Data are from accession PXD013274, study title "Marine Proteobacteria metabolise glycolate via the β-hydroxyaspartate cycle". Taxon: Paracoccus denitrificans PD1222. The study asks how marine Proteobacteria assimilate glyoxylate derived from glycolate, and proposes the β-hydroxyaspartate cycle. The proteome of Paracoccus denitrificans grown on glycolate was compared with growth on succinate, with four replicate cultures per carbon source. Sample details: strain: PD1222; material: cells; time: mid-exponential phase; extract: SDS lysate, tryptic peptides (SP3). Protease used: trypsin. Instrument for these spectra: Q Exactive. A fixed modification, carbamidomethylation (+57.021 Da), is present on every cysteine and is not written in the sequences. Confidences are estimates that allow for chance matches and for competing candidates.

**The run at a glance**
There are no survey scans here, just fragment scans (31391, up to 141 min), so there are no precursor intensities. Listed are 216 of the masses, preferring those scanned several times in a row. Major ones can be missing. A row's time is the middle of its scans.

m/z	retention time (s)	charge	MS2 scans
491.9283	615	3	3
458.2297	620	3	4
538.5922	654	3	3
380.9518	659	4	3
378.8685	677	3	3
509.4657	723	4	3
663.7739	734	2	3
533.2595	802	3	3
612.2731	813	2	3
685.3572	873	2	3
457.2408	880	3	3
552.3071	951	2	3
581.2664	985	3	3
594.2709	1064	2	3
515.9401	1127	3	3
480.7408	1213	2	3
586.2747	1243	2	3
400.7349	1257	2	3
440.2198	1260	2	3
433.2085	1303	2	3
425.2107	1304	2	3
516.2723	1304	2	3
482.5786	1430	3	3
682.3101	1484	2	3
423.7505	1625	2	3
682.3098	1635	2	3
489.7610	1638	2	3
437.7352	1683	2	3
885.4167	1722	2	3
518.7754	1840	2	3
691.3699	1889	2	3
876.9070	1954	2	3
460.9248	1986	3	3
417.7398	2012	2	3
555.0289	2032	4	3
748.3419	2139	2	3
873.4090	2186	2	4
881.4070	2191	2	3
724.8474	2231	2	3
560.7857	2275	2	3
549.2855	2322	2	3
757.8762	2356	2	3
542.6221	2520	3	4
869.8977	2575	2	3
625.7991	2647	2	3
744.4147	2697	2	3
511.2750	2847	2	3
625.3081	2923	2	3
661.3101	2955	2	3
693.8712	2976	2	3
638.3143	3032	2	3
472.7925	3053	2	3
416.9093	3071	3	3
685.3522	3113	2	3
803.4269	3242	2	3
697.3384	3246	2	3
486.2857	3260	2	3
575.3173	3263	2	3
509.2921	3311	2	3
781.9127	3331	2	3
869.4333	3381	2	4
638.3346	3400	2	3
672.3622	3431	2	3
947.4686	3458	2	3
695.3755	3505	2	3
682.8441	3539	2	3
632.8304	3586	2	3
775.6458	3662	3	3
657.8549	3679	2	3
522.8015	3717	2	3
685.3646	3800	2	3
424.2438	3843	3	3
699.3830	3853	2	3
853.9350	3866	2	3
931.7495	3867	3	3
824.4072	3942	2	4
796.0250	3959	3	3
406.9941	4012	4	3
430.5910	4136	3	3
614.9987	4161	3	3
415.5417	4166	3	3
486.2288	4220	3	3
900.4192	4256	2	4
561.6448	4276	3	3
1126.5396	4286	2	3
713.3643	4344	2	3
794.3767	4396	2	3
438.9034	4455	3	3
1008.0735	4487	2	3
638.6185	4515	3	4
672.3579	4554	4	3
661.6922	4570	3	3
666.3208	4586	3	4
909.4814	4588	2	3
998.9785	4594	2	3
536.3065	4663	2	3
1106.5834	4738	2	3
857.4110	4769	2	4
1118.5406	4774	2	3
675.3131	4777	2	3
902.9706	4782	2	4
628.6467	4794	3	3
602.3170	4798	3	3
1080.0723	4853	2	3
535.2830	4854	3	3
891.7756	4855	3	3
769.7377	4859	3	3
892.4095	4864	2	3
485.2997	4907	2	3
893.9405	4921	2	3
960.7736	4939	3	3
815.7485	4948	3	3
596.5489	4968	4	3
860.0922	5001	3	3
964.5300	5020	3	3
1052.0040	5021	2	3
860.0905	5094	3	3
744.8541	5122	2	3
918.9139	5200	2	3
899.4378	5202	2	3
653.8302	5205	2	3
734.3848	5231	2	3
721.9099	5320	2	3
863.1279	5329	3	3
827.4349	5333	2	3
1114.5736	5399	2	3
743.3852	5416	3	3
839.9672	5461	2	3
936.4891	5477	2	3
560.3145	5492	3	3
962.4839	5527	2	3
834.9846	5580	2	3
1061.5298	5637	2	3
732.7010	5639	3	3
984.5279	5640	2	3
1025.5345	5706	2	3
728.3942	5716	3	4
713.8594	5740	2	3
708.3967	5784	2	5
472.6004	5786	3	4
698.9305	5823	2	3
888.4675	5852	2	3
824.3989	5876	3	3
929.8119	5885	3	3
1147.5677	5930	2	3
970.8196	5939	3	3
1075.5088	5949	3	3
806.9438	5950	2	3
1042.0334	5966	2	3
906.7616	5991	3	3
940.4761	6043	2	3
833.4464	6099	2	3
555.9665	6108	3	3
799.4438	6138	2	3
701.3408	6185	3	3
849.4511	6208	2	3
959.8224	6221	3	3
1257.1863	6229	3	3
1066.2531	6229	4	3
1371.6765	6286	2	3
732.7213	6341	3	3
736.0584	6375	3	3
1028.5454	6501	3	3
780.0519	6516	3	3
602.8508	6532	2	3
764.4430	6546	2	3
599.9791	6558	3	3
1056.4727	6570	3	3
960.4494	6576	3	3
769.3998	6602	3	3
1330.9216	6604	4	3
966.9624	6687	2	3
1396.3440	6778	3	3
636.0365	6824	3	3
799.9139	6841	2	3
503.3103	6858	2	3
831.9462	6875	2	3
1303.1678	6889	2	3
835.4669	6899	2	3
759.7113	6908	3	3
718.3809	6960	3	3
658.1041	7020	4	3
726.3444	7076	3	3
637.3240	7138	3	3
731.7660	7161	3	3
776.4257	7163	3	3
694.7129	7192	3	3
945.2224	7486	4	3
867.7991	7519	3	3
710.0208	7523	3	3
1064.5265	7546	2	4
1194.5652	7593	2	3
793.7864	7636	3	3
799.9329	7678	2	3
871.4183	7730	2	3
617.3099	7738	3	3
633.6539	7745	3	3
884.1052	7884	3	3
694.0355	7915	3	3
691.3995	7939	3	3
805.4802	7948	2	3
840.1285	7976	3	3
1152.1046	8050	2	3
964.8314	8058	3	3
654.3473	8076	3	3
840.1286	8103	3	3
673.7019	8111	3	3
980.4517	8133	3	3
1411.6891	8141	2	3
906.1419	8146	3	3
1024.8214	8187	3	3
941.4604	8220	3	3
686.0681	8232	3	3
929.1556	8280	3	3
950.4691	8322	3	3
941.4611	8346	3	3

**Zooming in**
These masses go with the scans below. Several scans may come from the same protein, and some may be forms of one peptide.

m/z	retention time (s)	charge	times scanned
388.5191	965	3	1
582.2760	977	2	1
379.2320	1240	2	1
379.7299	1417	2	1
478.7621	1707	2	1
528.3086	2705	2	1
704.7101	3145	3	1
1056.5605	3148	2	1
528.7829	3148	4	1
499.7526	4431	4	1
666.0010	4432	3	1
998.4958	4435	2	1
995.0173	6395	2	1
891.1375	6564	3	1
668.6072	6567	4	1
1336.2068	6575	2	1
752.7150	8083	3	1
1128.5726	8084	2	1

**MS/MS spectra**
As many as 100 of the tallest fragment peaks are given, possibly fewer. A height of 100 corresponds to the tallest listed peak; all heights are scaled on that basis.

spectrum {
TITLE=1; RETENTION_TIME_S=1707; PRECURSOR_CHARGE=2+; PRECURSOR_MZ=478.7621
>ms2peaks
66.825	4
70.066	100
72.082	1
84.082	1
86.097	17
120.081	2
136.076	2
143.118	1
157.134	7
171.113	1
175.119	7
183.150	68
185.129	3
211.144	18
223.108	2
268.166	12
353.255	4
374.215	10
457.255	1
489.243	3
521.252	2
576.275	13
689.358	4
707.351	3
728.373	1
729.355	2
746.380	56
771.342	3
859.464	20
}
Top candidate: PLGLSDQAR
How sure: 99%
Source protein: Acetolactate synthase small subunit (Pden_2170, A1B418)
Identified fragments:
175.119 y(1)+
374.215 y(3)+
489.243 y(4)+
576.275 y(5)+
689.358 y(6)+
746.380 y(7)+
859.464 y(8)+
211.144 b(2)+
268.166 b(3)+
728.373 y(7)-H2O+
729.355 y(7)-NH3+
183.150 a(2)+
143.118 int. LG-CO
171.113 int. LG
70.066 Imm-P
86.097 Imm-L/I

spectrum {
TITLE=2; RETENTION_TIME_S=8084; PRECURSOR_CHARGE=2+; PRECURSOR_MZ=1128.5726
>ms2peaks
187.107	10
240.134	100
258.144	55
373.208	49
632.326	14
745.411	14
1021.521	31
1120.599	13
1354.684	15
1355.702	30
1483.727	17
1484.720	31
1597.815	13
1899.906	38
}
Top candidate: ASVVDSTLESFVFEITGTPEK
How sure: 90%
Source protein: Acetolactate synthase small subunit (Pden_2170, A1B418)
Identified fragments:
373.208 y(3)+
632.326 y(6)+
745.411 y(7)+
1021.521 y(9)+
1120.599 y(10)+
1354.684 y(12)+
1483.727 y(13)+
1899.906 y(17)+
258.144 b(3)+
240.134 b(3)-H2O+
187.107 int. SV
1484.720 y(13)+ iso1

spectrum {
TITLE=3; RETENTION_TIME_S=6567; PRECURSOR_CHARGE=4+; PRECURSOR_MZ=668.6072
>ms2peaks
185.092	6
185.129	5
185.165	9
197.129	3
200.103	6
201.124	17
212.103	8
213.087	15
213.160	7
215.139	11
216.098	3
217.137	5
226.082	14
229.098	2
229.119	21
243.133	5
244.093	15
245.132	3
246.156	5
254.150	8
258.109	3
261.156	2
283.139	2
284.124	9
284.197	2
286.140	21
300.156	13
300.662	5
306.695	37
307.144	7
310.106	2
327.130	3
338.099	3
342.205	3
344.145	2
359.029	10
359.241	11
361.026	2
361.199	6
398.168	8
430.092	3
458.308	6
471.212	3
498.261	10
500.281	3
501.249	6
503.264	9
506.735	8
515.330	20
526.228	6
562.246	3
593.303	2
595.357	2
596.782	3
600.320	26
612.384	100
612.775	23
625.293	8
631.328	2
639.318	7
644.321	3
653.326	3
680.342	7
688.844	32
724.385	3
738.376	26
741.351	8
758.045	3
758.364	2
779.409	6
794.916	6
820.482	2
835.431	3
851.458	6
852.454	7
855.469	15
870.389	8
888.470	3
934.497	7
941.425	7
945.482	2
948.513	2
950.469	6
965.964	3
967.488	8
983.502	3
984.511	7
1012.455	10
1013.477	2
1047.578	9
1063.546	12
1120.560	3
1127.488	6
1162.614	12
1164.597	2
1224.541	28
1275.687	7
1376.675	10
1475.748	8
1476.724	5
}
Top candidate: DPNAQVIESHTLAVLVENEPGVLAR
How sure: 99%
Source protein: Acetolactate synthase small subunit (Pden_2170, A1B418)
Identified fragments:
246.156 y(2)+
359.241 y(3)+
458.308 y(4)+
515.330 y(5)+
612.384 y(6)+
306.695 y(6)++
855.469 y(8)+
984.511 y(9)+
213.087 b(2)+
327.130 b(3)+
398.168 b(4)+
526.228 b(5)+
625.293 b(6)+
738.376 b(7)+
596.782 b(11)++
653.326 b(12)++
1376.675 b(13)+
688.844 b(13)++
1475.748 b(14)+
794.916 b(15)++
595.357 y(6)-NH3+
967.488 y(9)-NH3+
310.106 b(3)-NH3+
644.321 b(12)-H2O++
185.092 a(2)+
185.129 int. LA
185.165 int. VI-CO
197.129 int. TL-H2O
200.103 int. AQ
201.124 int. VE-CO
212.103 int. PN
213.160 int. VI
215.139 int. TL
216.098 int. EN-CO
226.082 int. EN-H2O
229.119 int. VE
243.133 int. IE
244.093 int. EN
254.150 int. PGV
283.139 int. PNA
284.124 int. EPG
284.197 int. LAV
342.205 int. VIE

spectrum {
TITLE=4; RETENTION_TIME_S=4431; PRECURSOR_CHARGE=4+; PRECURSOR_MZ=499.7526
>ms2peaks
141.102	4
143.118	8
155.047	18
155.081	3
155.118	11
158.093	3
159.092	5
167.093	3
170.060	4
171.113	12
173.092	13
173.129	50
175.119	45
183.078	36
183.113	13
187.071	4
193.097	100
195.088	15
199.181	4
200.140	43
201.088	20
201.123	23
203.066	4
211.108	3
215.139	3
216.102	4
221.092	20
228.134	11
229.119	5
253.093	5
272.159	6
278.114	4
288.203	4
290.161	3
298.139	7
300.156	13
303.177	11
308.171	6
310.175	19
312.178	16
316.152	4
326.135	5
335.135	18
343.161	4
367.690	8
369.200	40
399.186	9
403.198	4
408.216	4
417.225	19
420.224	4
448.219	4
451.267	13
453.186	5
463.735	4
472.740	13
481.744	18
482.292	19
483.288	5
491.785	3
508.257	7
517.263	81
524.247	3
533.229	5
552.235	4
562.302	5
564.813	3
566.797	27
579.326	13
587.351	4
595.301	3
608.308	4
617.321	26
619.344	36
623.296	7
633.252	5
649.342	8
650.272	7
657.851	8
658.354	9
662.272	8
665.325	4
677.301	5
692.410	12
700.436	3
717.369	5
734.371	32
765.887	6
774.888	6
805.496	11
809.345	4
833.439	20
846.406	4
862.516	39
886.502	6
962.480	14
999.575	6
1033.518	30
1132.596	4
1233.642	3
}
Top candidate: GYNIDSLTVAEVDHLGHR
How sure: 99%
Source protein: Acetolactate synthase small subunit (Pden_2170, A1B418)
Identified fragments:
175.119 y(1)+
312.178 y(2)+
369.200 y(3)+
619.344 y(5)+
310.175 y(5)++
734.371 y(6)+
367.690 y(6)++
833.439 y(7)+
417.225 y(7)++
962.480 y(8)+
481.744 y(8)++
1033.518 y(9)+
517.263 y(9)++
1132.596 y(10)+
566.797 y(10)++
1233.642 y(11)+
617.321 y(11)++
774.888 y(14)++
221.092 b(2)+
335.135 b(3)+
448.219 b(4)+
650.272 b(6)+
158.093 y(1)-NH3+
408.216 y(7)-H2O++
472.740 y(8)-H2O++
508.257 y(9)-H2O++
765.887 y(14)-H2O++
633.252 b(6)-NH3+
846.406 b(8)-H2O+
193.097 a(2)+
420.224 a(4)+
143.118 int. VA-CO
167.093 int. GH-CO
171.113 int. VA
173.092 int. AE-CO
173.129 int. SL-CO
183.078 int. AE-H2O
183.113 int. SL-H2O
195.088 int. GH
200.140 int. NI-CO
201.088 int. AE
201.123 int. SL
203.066 int. DS
215.139 int. LT
228.134 int. NI
229.119 int. ID
253.093 int. DH
272.159 int. TVA
278.114 int. YN
298.139 int. IDS-H2O
300.156 int. VAE
308.171 int. HLG
316.152 int. IDS
343.161 int. NID

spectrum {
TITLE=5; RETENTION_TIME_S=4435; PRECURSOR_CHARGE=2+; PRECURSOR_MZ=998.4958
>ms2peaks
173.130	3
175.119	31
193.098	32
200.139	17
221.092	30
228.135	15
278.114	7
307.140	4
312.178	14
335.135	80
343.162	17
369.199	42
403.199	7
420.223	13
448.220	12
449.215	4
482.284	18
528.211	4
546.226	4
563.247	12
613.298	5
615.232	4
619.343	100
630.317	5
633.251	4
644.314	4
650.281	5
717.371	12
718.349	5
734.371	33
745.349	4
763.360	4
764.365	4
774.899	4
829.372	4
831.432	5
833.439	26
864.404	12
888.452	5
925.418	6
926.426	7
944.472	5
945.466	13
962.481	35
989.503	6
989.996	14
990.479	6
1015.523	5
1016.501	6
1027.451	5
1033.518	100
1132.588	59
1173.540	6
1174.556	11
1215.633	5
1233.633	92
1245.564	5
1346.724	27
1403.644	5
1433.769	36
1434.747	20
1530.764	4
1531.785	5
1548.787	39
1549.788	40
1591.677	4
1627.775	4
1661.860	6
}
The same neutral mass as scan 4, at another charge and at about the same time. The peaks in common include scan 4's y(5)+, y(6)+, y(7)+, y(8)+, y(9)+, y(10)+, y(11)+ and y(14)++.
Top candidate: GYNIDSLTVAEVDHLGHR
How sure: 99%
Source protein: Acetolactate synthase small subunit (Pden_2170, A1B418)
Identified fragments:
175.119 y(1)+
312.178 y(2)+
369.199 y(3)+
482.284 y(4)+
619.343 y(5)+
734.371 y(6)+
833.439 y(7)+
962.481 y(8)+
1033.518 y(9)+
1132.588 y(10)+
1233.633 y(11)+
1346.724 y(12)+
1548.787 y(14)+
774.899 y(14)++
1661.860 y(15)+
831.432 y(15)++
888.452 y(16)++
221.092 b(2)+
335.135 b(3)+
448.220 b(4)+
563.247 b(5)+
650.281 b(6)+
763.360 b(7)+
864.404 b(8)+
944.472 y(8)-H2O+
1215.633 y(11)-H2O+
1530.764 y(14)-H2O+
546.226 b(5)-NH3+
633.251 b(6)-NH3+
745.349 b(7)-H2O+
945.466 b(9)-H2O+
1016.501 b(10)-H2O+
193.098 a(2)+
307.140 a(3)+
420.223 a(4)+
989.503 p-H2O++
200.139 int. NI-CO
228.135 int. NI
278.114 int. YN
343.162 int. NID
989.996 p-H2O++ iso1
1549.788 y(14)+ iso1

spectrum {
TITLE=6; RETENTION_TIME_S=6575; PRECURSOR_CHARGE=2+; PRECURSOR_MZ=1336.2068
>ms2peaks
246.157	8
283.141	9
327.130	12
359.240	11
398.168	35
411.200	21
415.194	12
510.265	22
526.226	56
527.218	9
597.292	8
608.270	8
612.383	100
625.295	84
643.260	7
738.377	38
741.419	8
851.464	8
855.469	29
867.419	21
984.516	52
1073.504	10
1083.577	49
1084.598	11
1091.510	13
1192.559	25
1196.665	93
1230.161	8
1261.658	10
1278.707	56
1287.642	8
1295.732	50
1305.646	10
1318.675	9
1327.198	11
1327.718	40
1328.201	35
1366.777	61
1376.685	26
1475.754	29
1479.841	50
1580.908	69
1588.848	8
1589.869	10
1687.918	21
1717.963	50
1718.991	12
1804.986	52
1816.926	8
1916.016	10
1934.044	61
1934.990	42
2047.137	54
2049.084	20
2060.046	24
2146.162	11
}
The same neutral mass as scan 3, at another charge and at about the same time. Recurring here: that scan's b(7)+, b(13)+, b(14)+, y(2)+, y(3)+, y(6)+, y(8)+ and y(9)+.
Top candidate: DPNAQVIESHTLAVLVENEPGVLAR
How sure: 99%
Source protein: Acetolactate synthase small subunit (Pden_2170, A1B418)
Identified fragments:
246.157 y(2)+
359.240 y(3)+
612.383 y(6)+
741.419 y(7)+
855.469 y(8)+
984.516 y(9)+
1083.577 y(10)+
1196.665 y(11)+
1295.732 y(12)+
1366.777 y(13)+
1479.841 y(14)+
1580.908 y(15)+
1717.963 y(16)+
1804.986 y(17)+
1934.044 y(18)+
2047.137 y(19)+
2146.162 y(20)+
1230.161 y(23)++
1278.707 y(24)++
327.130 b(3)+
398.168 b(4)+
526.226 b(5)+
625.295 b(6)+
738.377 b(7)+
867.419 b(8)+
1091.510 b(10)+
1192.559 b(11)+
1305.646 b(12)+
1376.685 b(13)+
1475.754 b(14)+
1588.848 b(15)+
1687.918 b(16)+
1816.926 b(17)+
2060.046 b(19)+
1916.016 y(18)-H2O+
608.270 b(6)-NH3+
1073.504 b(10)-H2O+
1287.642 b(12)-H2O+
1327.198 p-H2O++
1327.718 p-NH3++
283.141 int. PNA
411.200 int. PNAQ
510.265 int. PNAQV

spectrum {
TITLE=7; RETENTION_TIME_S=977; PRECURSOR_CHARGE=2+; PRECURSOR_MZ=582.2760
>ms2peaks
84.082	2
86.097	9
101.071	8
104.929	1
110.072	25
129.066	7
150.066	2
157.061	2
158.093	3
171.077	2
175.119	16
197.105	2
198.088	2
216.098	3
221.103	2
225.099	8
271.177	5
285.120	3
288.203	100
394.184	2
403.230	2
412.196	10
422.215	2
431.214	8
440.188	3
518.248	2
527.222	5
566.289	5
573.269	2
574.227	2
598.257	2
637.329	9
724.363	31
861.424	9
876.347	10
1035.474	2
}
Top candidate: GASSHSAYDLR
How sure: 99%
Source protein: Acetolactate synthase small subunit (Pden_2170, A1B418)
Identified fragments:
175.119 y(1)+
288.203 y(2)+
403.230 y(3)+
566.289 y(4)+
637.329 y(5)+
724.363 y(6)+
861.424 y(7)+
431.214 y(7)++
1035.474 y(9)+
518.248 y(9)++
129.066 b(2)+
216.098 b(3)+
440.188 b(5)+
527.222 b(6)+
598.257 b(7)+
876.347 b(9)+
158.093 y(1)-NH3+
271.177 y(2)-NH3+
422.215 y(7)-H2O++
198.088 b(3)-H2O+
285.120 b(4)-H2O+
101.071 a(2)+
412.196 a(5)+
573.269 p-H2O++
197.105 int. SH-CO
225.099 int. SH
86.097 Imm-L/I
110.072 Imm-H

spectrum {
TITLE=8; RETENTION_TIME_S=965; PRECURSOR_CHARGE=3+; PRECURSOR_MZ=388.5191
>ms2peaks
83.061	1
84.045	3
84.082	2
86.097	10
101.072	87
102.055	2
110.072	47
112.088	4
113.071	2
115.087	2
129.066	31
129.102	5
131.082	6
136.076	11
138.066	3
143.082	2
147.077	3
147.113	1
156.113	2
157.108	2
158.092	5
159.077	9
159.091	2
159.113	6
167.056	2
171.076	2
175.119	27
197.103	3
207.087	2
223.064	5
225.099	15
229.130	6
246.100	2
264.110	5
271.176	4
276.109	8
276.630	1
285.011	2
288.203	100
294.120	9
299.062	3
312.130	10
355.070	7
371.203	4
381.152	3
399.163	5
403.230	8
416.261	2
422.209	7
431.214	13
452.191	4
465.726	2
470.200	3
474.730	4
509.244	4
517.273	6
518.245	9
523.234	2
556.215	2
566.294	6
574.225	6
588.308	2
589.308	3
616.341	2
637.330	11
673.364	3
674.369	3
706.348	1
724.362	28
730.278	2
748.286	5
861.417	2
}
Same neutral mass as scan 7, at another charge and at about the same time. The peaks in common include scan 7's y(2)+, y(3)+, y(4)+, y(5)+, y(6)+, y(7)+, y(7)++ and y(9)++.
Top candidate: GASSHSAYDLR
How sure: 99%
Source protein: Acetolactate synthase small subunit (Pden_2170, A1B418)
Identified fragments:
175.119 y(1)+
288.203 y(2)+
403.230 y(3)+
566.294 y(4)+
637.330 y(5)+
724.362 y(6)+
861.417 y(7)+
431.214 y(7)++
474.730 y(8)++
518.245 y(9)++
129.066 b(2)+
157.108 y(1)-H2O+
158.092 y(1)-NH3+
271.176 y(2)-NH3+
706.348 y(6)-H2O+
422.209 y(7)-H2O++
465.726 y(8)-H2O++
509.244 y(9)-H2O++
101.072 a(2)+
131.082 int. AS-CO
159.077 int. AS
197.103 int. SH-CO
207.087 int. SH-H2O
225.099 int. SH
294.120 int. SSH-H2O
312.130 int. SSH
399.163 int. SSHS
86.097 Imm-L/I
110.072 Imm-H
112.088 Imm-R-NH3
136.076 Imm-Y

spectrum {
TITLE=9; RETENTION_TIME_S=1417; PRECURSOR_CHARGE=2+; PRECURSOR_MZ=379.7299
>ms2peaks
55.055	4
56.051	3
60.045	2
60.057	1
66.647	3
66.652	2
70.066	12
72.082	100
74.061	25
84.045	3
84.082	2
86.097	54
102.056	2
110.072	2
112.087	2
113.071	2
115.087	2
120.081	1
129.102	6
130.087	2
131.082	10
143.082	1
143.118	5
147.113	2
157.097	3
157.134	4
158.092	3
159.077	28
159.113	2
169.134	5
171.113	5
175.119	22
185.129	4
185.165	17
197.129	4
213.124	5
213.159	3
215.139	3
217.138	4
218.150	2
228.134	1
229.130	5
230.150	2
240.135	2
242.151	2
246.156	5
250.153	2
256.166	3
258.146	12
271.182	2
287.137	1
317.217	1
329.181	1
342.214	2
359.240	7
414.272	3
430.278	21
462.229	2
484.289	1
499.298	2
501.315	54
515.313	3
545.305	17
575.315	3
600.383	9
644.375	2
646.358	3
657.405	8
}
Top candidate: TGVAALAR
How sure: 99%
Source protein: Acetolactate synthase small subunit (Pden_2170, A1B418)
Identified fragments:
175.119 y(1)+
246.156 y(2)+
359.240 y(3)+
430.278 y(4)+
501.315 y(5)+
600.383 y(6)+
657.405 y(7)+
159.077 b(2)+
258.146 b(3)+
329.181 b(4)+
158.092 y(1)-NH3+
229.130 y(2)-NH3+
342.214 y(3)-NH3+
484.289 y(5)-NH3+
240.135 b(3)-H2O+
74.061 a(1)+
131.082 a(2)+
230.150 a(3)+
115.087 int. AA-CO
129.102 int. GV-CO
143.082 int. AA
143.118 int. VA-CO
157.097 int. GV
157.134 int. AL-CO
171.113 int. VA
185.129 int. AL
228.134 int. GVA
242.151 int. VAA
256.166 int. AAL
72.082 Imm-V
86.097 Imm-L/I
112.087 Imm-R-NH3

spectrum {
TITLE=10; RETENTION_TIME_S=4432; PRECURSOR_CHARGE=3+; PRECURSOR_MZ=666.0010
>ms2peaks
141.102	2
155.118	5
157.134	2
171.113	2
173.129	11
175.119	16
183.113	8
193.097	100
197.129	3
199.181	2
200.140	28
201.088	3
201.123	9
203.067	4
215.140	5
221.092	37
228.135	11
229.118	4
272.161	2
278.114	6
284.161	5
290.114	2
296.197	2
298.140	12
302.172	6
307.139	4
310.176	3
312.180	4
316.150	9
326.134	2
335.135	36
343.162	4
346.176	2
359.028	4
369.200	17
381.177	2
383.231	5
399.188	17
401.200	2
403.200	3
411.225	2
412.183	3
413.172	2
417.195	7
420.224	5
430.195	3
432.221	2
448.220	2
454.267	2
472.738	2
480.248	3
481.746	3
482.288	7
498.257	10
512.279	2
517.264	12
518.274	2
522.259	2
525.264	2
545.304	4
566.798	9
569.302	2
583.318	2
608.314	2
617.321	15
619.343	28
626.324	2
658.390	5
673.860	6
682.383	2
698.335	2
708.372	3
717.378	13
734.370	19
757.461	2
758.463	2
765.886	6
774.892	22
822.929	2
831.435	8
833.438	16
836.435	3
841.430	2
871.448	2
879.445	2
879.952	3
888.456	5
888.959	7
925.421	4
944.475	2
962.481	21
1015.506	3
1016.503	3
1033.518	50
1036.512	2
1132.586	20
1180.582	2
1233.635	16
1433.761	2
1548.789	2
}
Same neutral mass as scan 4, in a different charge state and at about the same time. Shared peaks include that scan's y(8)++, y(9)+, y(9)++, y(10)+, y(10)++, y(11)+, y(11)++ and y(14)++.
Top candidate: GYNIDSLTVAEVDHLGHR
How sure: 99%
Source protein: Acetolactate synthase small subunit (Pden_2170, A1B418)
Identified fragments:
175.119 y(1)+
312.180 y(2)+
369.200 y(3)+
482.288 y(4)+
619.343 y(5)+
310.176 y(5)++
734.370 y(6)+
833.438 y(7)+
962.481 y(8)+
481.746 y(8)++
1033.518 y(9)+
517.264 y(9)++
1132.586 y(10)+
566.798 y(10)++
1233.635 y(11)+
617.321 y(11)++
673.860 y(12)++
1433.761 y(13)+
717.378 y(13)++
1548.789 y(14)+
774.892 y(14)++
831.435 y(15)++
888.456 y(16)++
221.092 b(2)+
335.135 b(3)+
448.220 b(4)+
944.475 y(8)-H2O+
472.738 y(8)-H2O++
1015.506 y(9)-H2O+
608.314 y(11)-H2O++
708.372 y(13)-H2O++
765.886 y(14)-H2O++
822.929 y(15)-NH3++
879.445 y(16)-H2O++
1016.503 b(10)-H2O+
193.097 a(2)+
307.139 a(3)+
420.224 a(4)+
171.113 int. VA
173.129 int. SL-CO
183.113 int. SL-H2O
197.129 int. LT-H2O
200.140 int. NI-CO
201.088 int. AE
201.123 int. SL
203.067 int. DS
215.140 int. LT
228.135 int. NI
229.118 int. ID
272.161 int. TVA
278.114 int. YN
284.161 int. SLT-H2O
298.140 int. IDS-H2O
302.172 int. SLT
316.150 int. IDS
343.162 int. NID
430.195 int. NIDS
879.952 y(16)-H2O++ iso1
888.959 y(16)++ iso1

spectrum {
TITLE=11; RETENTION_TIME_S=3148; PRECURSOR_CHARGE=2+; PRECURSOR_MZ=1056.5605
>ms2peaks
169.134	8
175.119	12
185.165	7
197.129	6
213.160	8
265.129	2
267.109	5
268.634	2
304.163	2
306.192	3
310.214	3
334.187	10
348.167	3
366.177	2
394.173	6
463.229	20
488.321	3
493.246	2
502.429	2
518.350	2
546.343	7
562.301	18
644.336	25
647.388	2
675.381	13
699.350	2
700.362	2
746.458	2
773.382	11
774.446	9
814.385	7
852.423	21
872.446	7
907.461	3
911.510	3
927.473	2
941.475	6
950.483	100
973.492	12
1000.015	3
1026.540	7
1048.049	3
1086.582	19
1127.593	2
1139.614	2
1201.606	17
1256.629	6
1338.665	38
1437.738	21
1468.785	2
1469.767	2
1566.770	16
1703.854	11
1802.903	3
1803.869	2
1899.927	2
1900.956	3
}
Top candidate: IVPVHEVHDLTVEGPSVER
How sure: 99%
Source protein: Acetolactate synthase small subunit (Pden_2170, A1B418)
Identified fragments:
175.119 y(1)+
304.163 y(2)+
644.336 y(6)+
773.382 y(7)+
872.446 y(8)+
973.492 y(9)+
1086.582 y(10)+
1201.606 y(11)+
1338.665 y(12)+
1437.738 y(13)+
1566.770 y(14)+
1703.854 y(15)+
852.423 y(15)++
1802.903 y(16)+
950.483 y(17)++
1000.015 y(18)++
213.160 b(2)+
310.214 b(3)+
546.343 b(5)+
675.381 b(6)+
774.446 b(7)+
911.510 b(8)+
1026.540 b(9)+
1139.614 b(10)+
1468.785 b(13)+
941.475 y(17)-H2O++
185.165 a(2)+
518.350 a(5)+
647.388 a(6)+
746.458 a(7)+
1048.049 p-NH3++
169.134 int. VP-CO
197.129 int. VP
267.109 int. HE
334.187 int. PVH
348.167 int. VHE-H2O
366.177 int. VHE
463.229 int. PVHE
562.301 int. PVHEV

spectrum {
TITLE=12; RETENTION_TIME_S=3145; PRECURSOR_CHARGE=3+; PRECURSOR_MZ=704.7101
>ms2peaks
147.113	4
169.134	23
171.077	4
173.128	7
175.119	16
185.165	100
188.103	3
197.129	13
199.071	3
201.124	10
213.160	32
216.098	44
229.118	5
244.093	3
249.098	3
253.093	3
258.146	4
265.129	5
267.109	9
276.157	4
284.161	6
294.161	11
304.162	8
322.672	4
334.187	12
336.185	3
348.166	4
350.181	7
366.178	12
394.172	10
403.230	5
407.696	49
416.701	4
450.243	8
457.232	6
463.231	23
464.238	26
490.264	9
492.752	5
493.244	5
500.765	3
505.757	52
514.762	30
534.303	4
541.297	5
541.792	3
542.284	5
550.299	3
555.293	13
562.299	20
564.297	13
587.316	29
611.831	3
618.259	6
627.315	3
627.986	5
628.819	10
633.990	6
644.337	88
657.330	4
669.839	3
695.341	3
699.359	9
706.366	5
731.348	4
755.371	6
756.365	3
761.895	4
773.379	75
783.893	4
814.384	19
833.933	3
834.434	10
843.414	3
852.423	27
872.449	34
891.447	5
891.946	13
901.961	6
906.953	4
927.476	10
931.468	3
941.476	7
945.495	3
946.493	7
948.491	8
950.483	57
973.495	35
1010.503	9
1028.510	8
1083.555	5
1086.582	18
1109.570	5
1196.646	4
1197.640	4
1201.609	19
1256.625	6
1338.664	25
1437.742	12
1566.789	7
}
The same neutral mass as scan 11, in a different charge state and at about the same time. The peaks in common include that scan's y(9)+, y(10)+, y(11)+, y(12)+, y(13)+, y(14)+, y(15)++ and y(17)++.
Top candidate: IVPVHEVHDLTVEGPSVER
How sure: 99%
Source protein: Acetolactate synthase small subunit (Pden_2170, A1B418)
Identified fragments:
175.119 y(1)+
304.162 y(2)+
403.230 y(3)+
490.264 y(4)+
587.316 y(5)+
294.161 y(5)++
644.337 y(6)+
322.672 y(6)++
773.379 y(7)+
872.449 y(8)+
973.495 y(9)+
1086.582 y(10)+
1201.609 y(11)+
1338.664 y(12)+
669.839 y(12)++
1437.742 y(13)+
1566.789 y(14)+
783.893 y(14)++
852.423 y(15)++
901.961 y(16)++
950.483 y(17)++
633.990 y(17)+++
213.160 b(2)+
627.315 y(6)-NH3+
755.371 y(7)-H2O+
843.414 y(15)-H2O++
941.476 y(17)-H2O++
611.831 b(11)-H2O++
185.165 a(2)+
169.134 int. VP-CO
173.128 int. TV-CO
197.129 int. VP
201.124 int. TV
229.118 int. EV
249.098 int. HE-H2O
253.093 int. HD
267.109 int. HE
284.161 int. PSV
334.187 int. PVH
348.166 int. VHE-H2O
366.178 int. VHE
463.231 int. PVHE
562.299 int. PVHEV
699.359 int. PVHEVH

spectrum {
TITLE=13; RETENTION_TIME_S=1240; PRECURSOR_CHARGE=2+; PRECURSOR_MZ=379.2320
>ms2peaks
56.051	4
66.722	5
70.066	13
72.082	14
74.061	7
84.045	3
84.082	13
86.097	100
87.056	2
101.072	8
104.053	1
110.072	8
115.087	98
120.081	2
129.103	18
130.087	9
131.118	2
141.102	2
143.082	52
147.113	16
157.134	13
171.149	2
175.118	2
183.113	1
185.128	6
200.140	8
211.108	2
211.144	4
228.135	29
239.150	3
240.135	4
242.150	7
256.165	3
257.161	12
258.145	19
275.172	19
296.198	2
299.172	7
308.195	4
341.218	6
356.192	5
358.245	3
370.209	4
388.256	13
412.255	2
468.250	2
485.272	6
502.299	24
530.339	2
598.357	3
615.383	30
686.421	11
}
Top candidate: AALNIQK
How sure: 99%
Source protein: Acetolactate synthase small subunit (Pden_2170, A1B418)
Identified fragments:
147.113 y(1)+
275.172 y(2)+
388.256 y(3)+
502.299 y(4)+
615.383 y(5)+
308.195 y(5)++
686.421 y(6)+
143.082 b(2)+
256.165 b(3)+
370.209 b(4)+
129.103 y(1)-H2O+
130.087 y(1)-NH3+
257.161 y(2)-H2O+
258.145 y(2)-NH3+
485.272 y(4)-NH3+
598.357 y(5)-NH3+
115.087 a(2)+
157.134 int. AL-CO
185.128 int. AL
200.140 int. LN-CO
228.135 int. LN
242.150 int. IQ
299.172 int. ALN
341.218 int. LNI
356.192 int. NIQ
412.255 int. ALNI
84.045 Imm-Q-NH3
84.082 Imm-K-NH3
86.097 Imm-L/I
87.056 Imm-N
101.072 Imm-Q

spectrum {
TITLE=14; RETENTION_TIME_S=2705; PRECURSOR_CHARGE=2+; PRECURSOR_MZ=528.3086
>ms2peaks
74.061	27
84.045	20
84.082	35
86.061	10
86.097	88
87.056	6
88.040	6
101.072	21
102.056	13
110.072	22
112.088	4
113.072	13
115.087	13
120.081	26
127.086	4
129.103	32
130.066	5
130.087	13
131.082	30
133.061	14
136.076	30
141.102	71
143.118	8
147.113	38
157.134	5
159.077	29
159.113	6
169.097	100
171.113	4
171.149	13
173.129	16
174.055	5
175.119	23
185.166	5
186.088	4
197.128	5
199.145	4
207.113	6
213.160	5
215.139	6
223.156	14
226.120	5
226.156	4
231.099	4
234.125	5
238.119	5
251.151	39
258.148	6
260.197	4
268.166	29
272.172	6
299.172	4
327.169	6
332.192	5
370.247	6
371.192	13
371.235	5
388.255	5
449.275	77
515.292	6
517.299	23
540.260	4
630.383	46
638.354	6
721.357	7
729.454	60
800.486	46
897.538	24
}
Top candidate: GTPAVIEQIK
How sure: 99%
Source protein: Acetolactate synthase small subunit (Pden_2170, A1B418)
Identified fragments:
147.113 y(1)+
260.197 y(2)+
388.255 y(3)+
517.299 y(4)+
630.383 y(5)+
729.454 y(6)+
800.486 y(7)+
897.538 y(8)+
449.275 y(8)++
159.077 b(2)+
327.169 b(4)+
129.103 y(1)-H2O+
130.087 y(1)-NH3+
370.247 y(3)-H2O+
238.119 b(3)-H2O+
131.082 a(2)+
299.172 a(4)+
268.166 int. PAV
371.192 int. IEQ
638.354 int. PAVIEQ
74.061 Imm-T
84.045 Imm-E-H2O
84.082 Imm-K-NH3
86.097 Imm-L/I
101.072 Imm-Q
102.056 Imm-E

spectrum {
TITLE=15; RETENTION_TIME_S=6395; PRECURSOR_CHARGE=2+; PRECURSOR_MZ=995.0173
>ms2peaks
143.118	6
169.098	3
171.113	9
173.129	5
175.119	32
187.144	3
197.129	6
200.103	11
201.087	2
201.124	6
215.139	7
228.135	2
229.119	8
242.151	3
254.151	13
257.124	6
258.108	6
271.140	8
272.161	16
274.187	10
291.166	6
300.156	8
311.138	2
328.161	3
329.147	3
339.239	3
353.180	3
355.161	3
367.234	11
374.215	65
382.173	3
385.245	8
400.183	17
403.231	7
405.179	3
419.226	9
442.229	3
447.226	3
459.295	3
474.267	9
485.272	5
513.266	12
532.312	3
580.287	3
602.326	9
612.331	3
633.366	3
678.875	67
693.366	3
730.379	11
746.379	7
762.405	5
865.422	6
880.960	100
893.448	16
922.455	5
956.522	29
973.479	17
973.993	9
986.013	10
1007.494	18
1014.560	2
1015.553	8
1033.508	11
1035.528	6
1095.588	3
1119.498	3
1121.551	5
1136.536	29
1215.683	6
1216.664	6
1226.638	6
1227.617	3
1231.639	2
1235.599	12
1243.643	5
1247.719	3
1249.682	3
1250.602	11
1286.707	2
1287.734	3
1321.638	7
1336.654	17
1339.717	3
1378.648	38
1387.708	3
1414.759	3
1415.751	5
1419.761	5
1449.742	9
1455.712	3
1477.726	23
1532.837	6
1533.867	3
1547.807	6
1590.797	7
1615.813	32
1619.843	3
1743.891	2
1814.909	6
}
Relative to scan 1, the neutral mass is about 1032.51 Da heavier. Shared peaks include that scan's y(1)+ and y(3)+. Shifted by that mass: that scan's b(2)+ to 1243.643 (b(11)+ here).
Top candidate: LDAFADLMRPLGLSDQAR
How sure: 95%
Source protein: Acetolactate synthase small subunit (Pden_2170, A1B418)
Identified fragments:
175.119 y(1)+
374.215 y(3)+
956.522 y(9)+
678.875 y(12)++
880.960 y(16)++
229.119 b(2)+
300.156 b(3)+
447.226 b(4)+
746.379 b(7)+
1033.508 b(9)+
1243.643 b(11)+
1615.813 b(15)+
1743.891 b(16)+
1814.909 b(17)+
1095.588 y(10)-NH3+
1339.717 y(12)-NH3+
1226.638 b(11)-NH3+
201.124 a(2)+
272.161 a(3)+
986.013 p-H2O++
143.118 int. LG-CO
171.113 int. LG
405.179 int. DAFA
Looks chimeric with: AAGAEIVGAEDLMETIQSGK (2+, m/z 995.49): b(3)+ 200.103, b(4)+ 271.140, y(3)+ 291.166, b(5)+ 400.183, y(4)+ 419.226, b(6)+ 513.266, y(5)+ 532.312, y(7)+ 762.405, y(10)+ 1121.551, y(11)+ 1250.602, y(12)+ 1321.638, y(13)+ 1378.648, y(14)+ 1477.726, y(15)+ 1590.797

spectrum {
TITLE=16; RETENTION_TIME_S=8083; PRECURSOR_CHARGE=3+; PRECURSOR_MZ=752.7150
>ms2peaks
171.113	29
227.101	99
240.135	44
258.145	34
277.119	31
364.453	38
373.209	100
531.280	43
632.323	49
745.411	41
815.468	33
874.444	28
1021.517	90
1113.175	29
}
Same neutral mass as scan 2, in a different charge state and at about the same time. Shared peaks include that scan's b(3)+, y(3)+, y(6)+, y(7)+ and y(9)+.
Top candidate: ASVVDSTLESFVFEITGTPEK
How sure: 90%
Source protein: Acetolactate synthase small subunit (Pden_2170, A1B418)
Identified fragments:
373.209 y(3)+
531.280 y(5)+
632.323 y(6)+
745.411 y(7)+
874.444 y(8)+
1021.517 y(9)+
258.145 b(3)+
240.135 b(3)-H2O+
227.101 int. PE
277.119 int. FE

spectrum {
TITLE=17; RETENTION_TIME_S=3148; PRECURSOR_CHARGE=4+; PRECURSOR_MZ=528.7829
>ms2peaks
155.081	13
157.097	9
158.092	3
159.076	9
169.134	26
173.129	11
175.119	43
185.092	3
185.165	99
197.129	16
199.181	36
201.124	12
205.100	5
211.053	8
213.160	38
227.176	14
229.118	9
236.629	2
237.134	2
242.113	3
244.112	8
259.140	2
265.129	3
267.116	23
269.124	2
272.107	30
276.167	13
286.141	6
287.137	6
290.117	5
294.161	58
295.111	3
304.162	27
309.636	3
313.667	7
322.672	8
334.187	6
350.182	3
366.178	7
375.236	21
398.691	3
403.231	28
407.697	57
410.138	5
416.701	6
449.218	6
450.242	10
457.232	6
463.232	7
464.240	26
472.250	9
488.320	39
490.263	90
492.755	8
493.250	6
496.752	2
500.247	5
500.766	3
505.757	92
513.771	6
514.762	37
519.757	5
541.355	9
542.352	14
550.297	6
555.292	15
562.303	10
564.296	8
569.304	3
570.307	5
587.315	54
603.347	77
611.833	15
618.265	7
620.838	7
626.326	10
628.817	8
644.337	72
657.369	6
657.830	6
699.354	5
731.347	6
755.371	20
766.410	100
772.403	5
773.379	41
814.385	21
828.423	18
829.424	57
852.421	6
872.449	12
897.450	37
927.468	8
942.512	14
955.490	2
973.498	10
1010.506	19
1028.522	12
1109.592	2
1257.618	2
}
The same neutral mass as scan 11, at another charge and at about the same time. Recurring here: scan 11's b(2)+, y(1)+, y(2)+, y(6)+, y(7)+, y(8)+, y(9)+ and y(15)++.
Top candidate: IVPVHEVHDLTVEGPSVER
How sure: 99%
Source protein: Acetolactate synthase small subunit (Pden_2170, A1B418)
Identified fragments:
175.119 y(1)+
304.162 y(2)+
403.231 y(3)+
490.263 y(4)+
587.315 y(5)+
294.161 y(5)++
644.337 y(6)+
322.672 y(6)++
773.379 y(7)+
872.449 y(8)+
973.498 y(9)+
852.421 y(15)++
213.160 b(2)+
513.771 b(9)++
620.838 b(11)++
158.092 y(1)-NH3+
287.137 y(2)-NH3+
472.250 y(4)-H2O+
236.629 y(4)-H2O++
569.304 y(5)-H2O+
626.326 y(6)-H2O+
313.667 y(6)-H2O++
755.371 y(7)-H2O+
955.490 y(9)-H2O+
657.369 b(6)-H2O+
611.833 b(11)-H2O++
185.165 a(2)+
242.113 int. GPS
286.141 int. VEG
334.187 int. PVH
366.178 int. VHE
463.232 int. PVHE
562.303 int. PVHEV
699.354 int. PVHEVH
Looks chimeric with: GTMYDLVTR (2+, m/z 528.26): b(2)+ 159.076, y(2)+ 276.167, b(3)+ 290.117, y(3)+ 375.236, y(4)+ 488.320, y(5)+ 603.347, y(6)+ 766.410, y(7)+ 897.450

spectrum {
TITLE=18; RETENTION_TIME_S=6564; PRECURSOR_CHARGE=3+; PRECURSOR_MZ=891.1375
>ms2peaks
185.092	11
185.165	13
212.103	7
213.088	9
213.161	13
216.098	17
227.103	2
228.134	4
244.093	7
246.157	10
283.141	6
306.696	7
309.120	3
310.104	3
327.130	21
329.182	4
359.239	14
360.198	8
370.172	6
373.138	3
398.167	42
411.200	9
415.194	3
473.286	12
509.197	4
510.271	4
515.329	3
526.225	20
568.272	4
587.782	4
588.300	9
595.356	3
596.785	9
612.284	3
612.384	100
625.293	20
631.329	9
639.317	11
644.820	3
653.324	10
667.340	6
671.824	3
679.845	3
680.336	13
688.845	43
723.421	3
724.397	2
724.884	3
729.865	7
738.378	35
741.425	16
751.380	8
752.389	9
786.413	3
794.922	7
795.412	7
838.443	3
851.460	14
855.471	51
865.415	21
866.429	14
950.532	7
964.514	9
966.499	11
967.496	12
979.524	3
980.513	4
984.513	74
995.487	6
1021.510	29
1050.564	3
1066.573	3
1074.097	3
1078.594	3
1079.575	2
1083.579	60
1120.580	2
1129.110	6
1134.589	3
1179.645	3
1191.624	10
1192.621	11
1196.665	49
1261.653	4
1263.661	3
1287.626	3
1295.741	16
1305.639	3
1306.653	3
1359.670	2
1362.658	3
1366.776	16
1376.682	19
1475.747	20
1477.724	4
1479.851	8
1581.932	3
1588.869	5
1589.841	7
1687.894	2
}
Same neutral mass as scan 6, at another charge and at about the same time. The peaks in common include that scan's y(7)+, y(8)+, y(9)+, y(10)+, y(11)+, y(12)+, y(13)+ and y(14)+.
Top candidate: DPNAQVIESHTLAVLVENEPGVLAR
How sure: 99%
Source protein: Acetolactate synthase small subunit (Pden_2170, A1B418)
Identified fragments:
246.157 y(2)+
359.239 y(3)+
515.329 y(5)+
612.384 y(6)+
306.696 y(6)++
741.425 y(7)+
855.471 y(8)+
984.513 y(9)+
1083.579 y(10)+
1196.665 y(11)+
1295.741 y(12)+
1366.776 y(13)+
1479.851 y(14)+
213.088 b(2)+
327.130 b(3)+
398.167 b(4)+
526.225 b(5)+
625.293 b(6)+
738.378 b(7)+
596.785 b(11)++
1305.639 b(12)+
653.324 b(12)++
1376.682 b(13)+
688.845 b(13)++
1475.747 b(14)+
794.922 b(15)++
1687.894 b(16)+
595.356 y(6)-NH3+
723.421 y(7)-H2O+
724.397 y(7)-NH3+
838.443 y(8)-NH3+
966.499 y(9)-H2O+
967.496 y(9)-NH3+
1179.645 y(11)-NH3+
1129.110 y(21)-NH3++
309.120 b(3)-H2O+
310.104 b(3)-NH3+
509.197 b(5)-NH3+
587.782 b(11)-H2O++
1287.626 b(12)-H2O+
644.820 b(12)-NH3++
1359.670 b(13)-NH3+
679.845 b(13)-H2O++
680.336 b(13)-NH3++
729.865 b(14)-NH3++
786.413 b(15)-NH3++
1021.510 b(19)-H2O++
185.092 a(2)+
370.172 a(4)+
185.165 int. VI-CO
212.103 int. PN
213.161 int. VI
216.098 int. EN-CO
227.103 int. EP
228.134 int. QV
244.093 int. EN
283.141 int. PNA
373.138 int. ENE
411.200 int. PNAQ
510.271 int. PNAQV
1306.653 b(12)+ iso1

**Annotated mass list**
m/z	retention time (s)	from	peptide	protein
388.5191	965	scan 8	GASSHSAYDLR	Acetolactate synthase small subunit (A1B418)
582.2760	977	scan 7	GASSHSAYDLR	Acetolactate synthase small subunit (A1B418)
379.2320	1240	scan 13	AALNIQK	Acetolactate synthase small subunit (A1B418)
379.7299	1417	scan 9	TGVAALAR	Acetolactate synthase small subunit (A1B418)
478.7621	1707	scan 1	PLGLSDQAR	Acetolactate synthase small subunit (A1B418)
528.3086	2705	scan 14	GTPAVIEQIK	Acetolactate synthase small subunit (A1B418)
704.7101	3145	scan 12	IVPVHEVHDLTVEGPSVER	Acetolactate synthase small subunit (A1B418)
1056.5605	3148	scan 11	IVPVHEVHDLTVEGPSVER	Acetolactate synthase small subunit (A1B418)
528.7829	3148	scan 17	IVPVHEVHDLTVEGPSVER	Acetolactate synthase small subunit (A1B418)
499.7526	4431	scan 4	GYNIDSLTVAEVDHLGHR	Acetolactate synthase small subunit (A1B418)
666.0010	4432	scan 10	GYNIDSLTVAEVDHLGHR	Acetolactate synthase small subunit (A1B418)
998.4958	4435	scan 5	GYNIDSLTVAEVDHLGHR	Acetolactate synthase small subunit (A1B418)
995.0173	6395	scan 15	LDAFADLMRPLGLSDQAR	Acetolactate synthase small subunit (A1B418)
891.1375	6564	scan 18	DPNAQVIESHTLAVLVENEPGVLAR	Acetolactate synthase small subunit (A1B418)
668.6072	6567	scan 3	DPNAQVIESHTLAVLVENEPGVLAR	Acetolactate synthase small subunit (A1B418)
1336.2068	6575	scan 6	DPNAQVIESHTLAVLVENEPGVLAR	Acetolactate synthase small subunit (A1B418)
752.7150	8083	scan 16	ASVVDSTLESFVFEITGTPEK	Acetolactate synthase small subunit (A1B418)
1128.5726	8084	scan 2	ASVVDSTLESFVFEITGTPEK	Acetolactate synthase small subunit (A1B418)

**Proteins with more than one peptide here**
- Scans 1, 2, 3, 4, 5, 6, 7, 8, 9, 10, 11, 12, 13, 14, 15, 16, 17 and 18: 10 peptides of Acetolactate synthase small subunit (Pden_2170, A1B418). These scans cover residues 2-44, 53-70, 79-88, 94-112 and 138-184 of its 186 residues.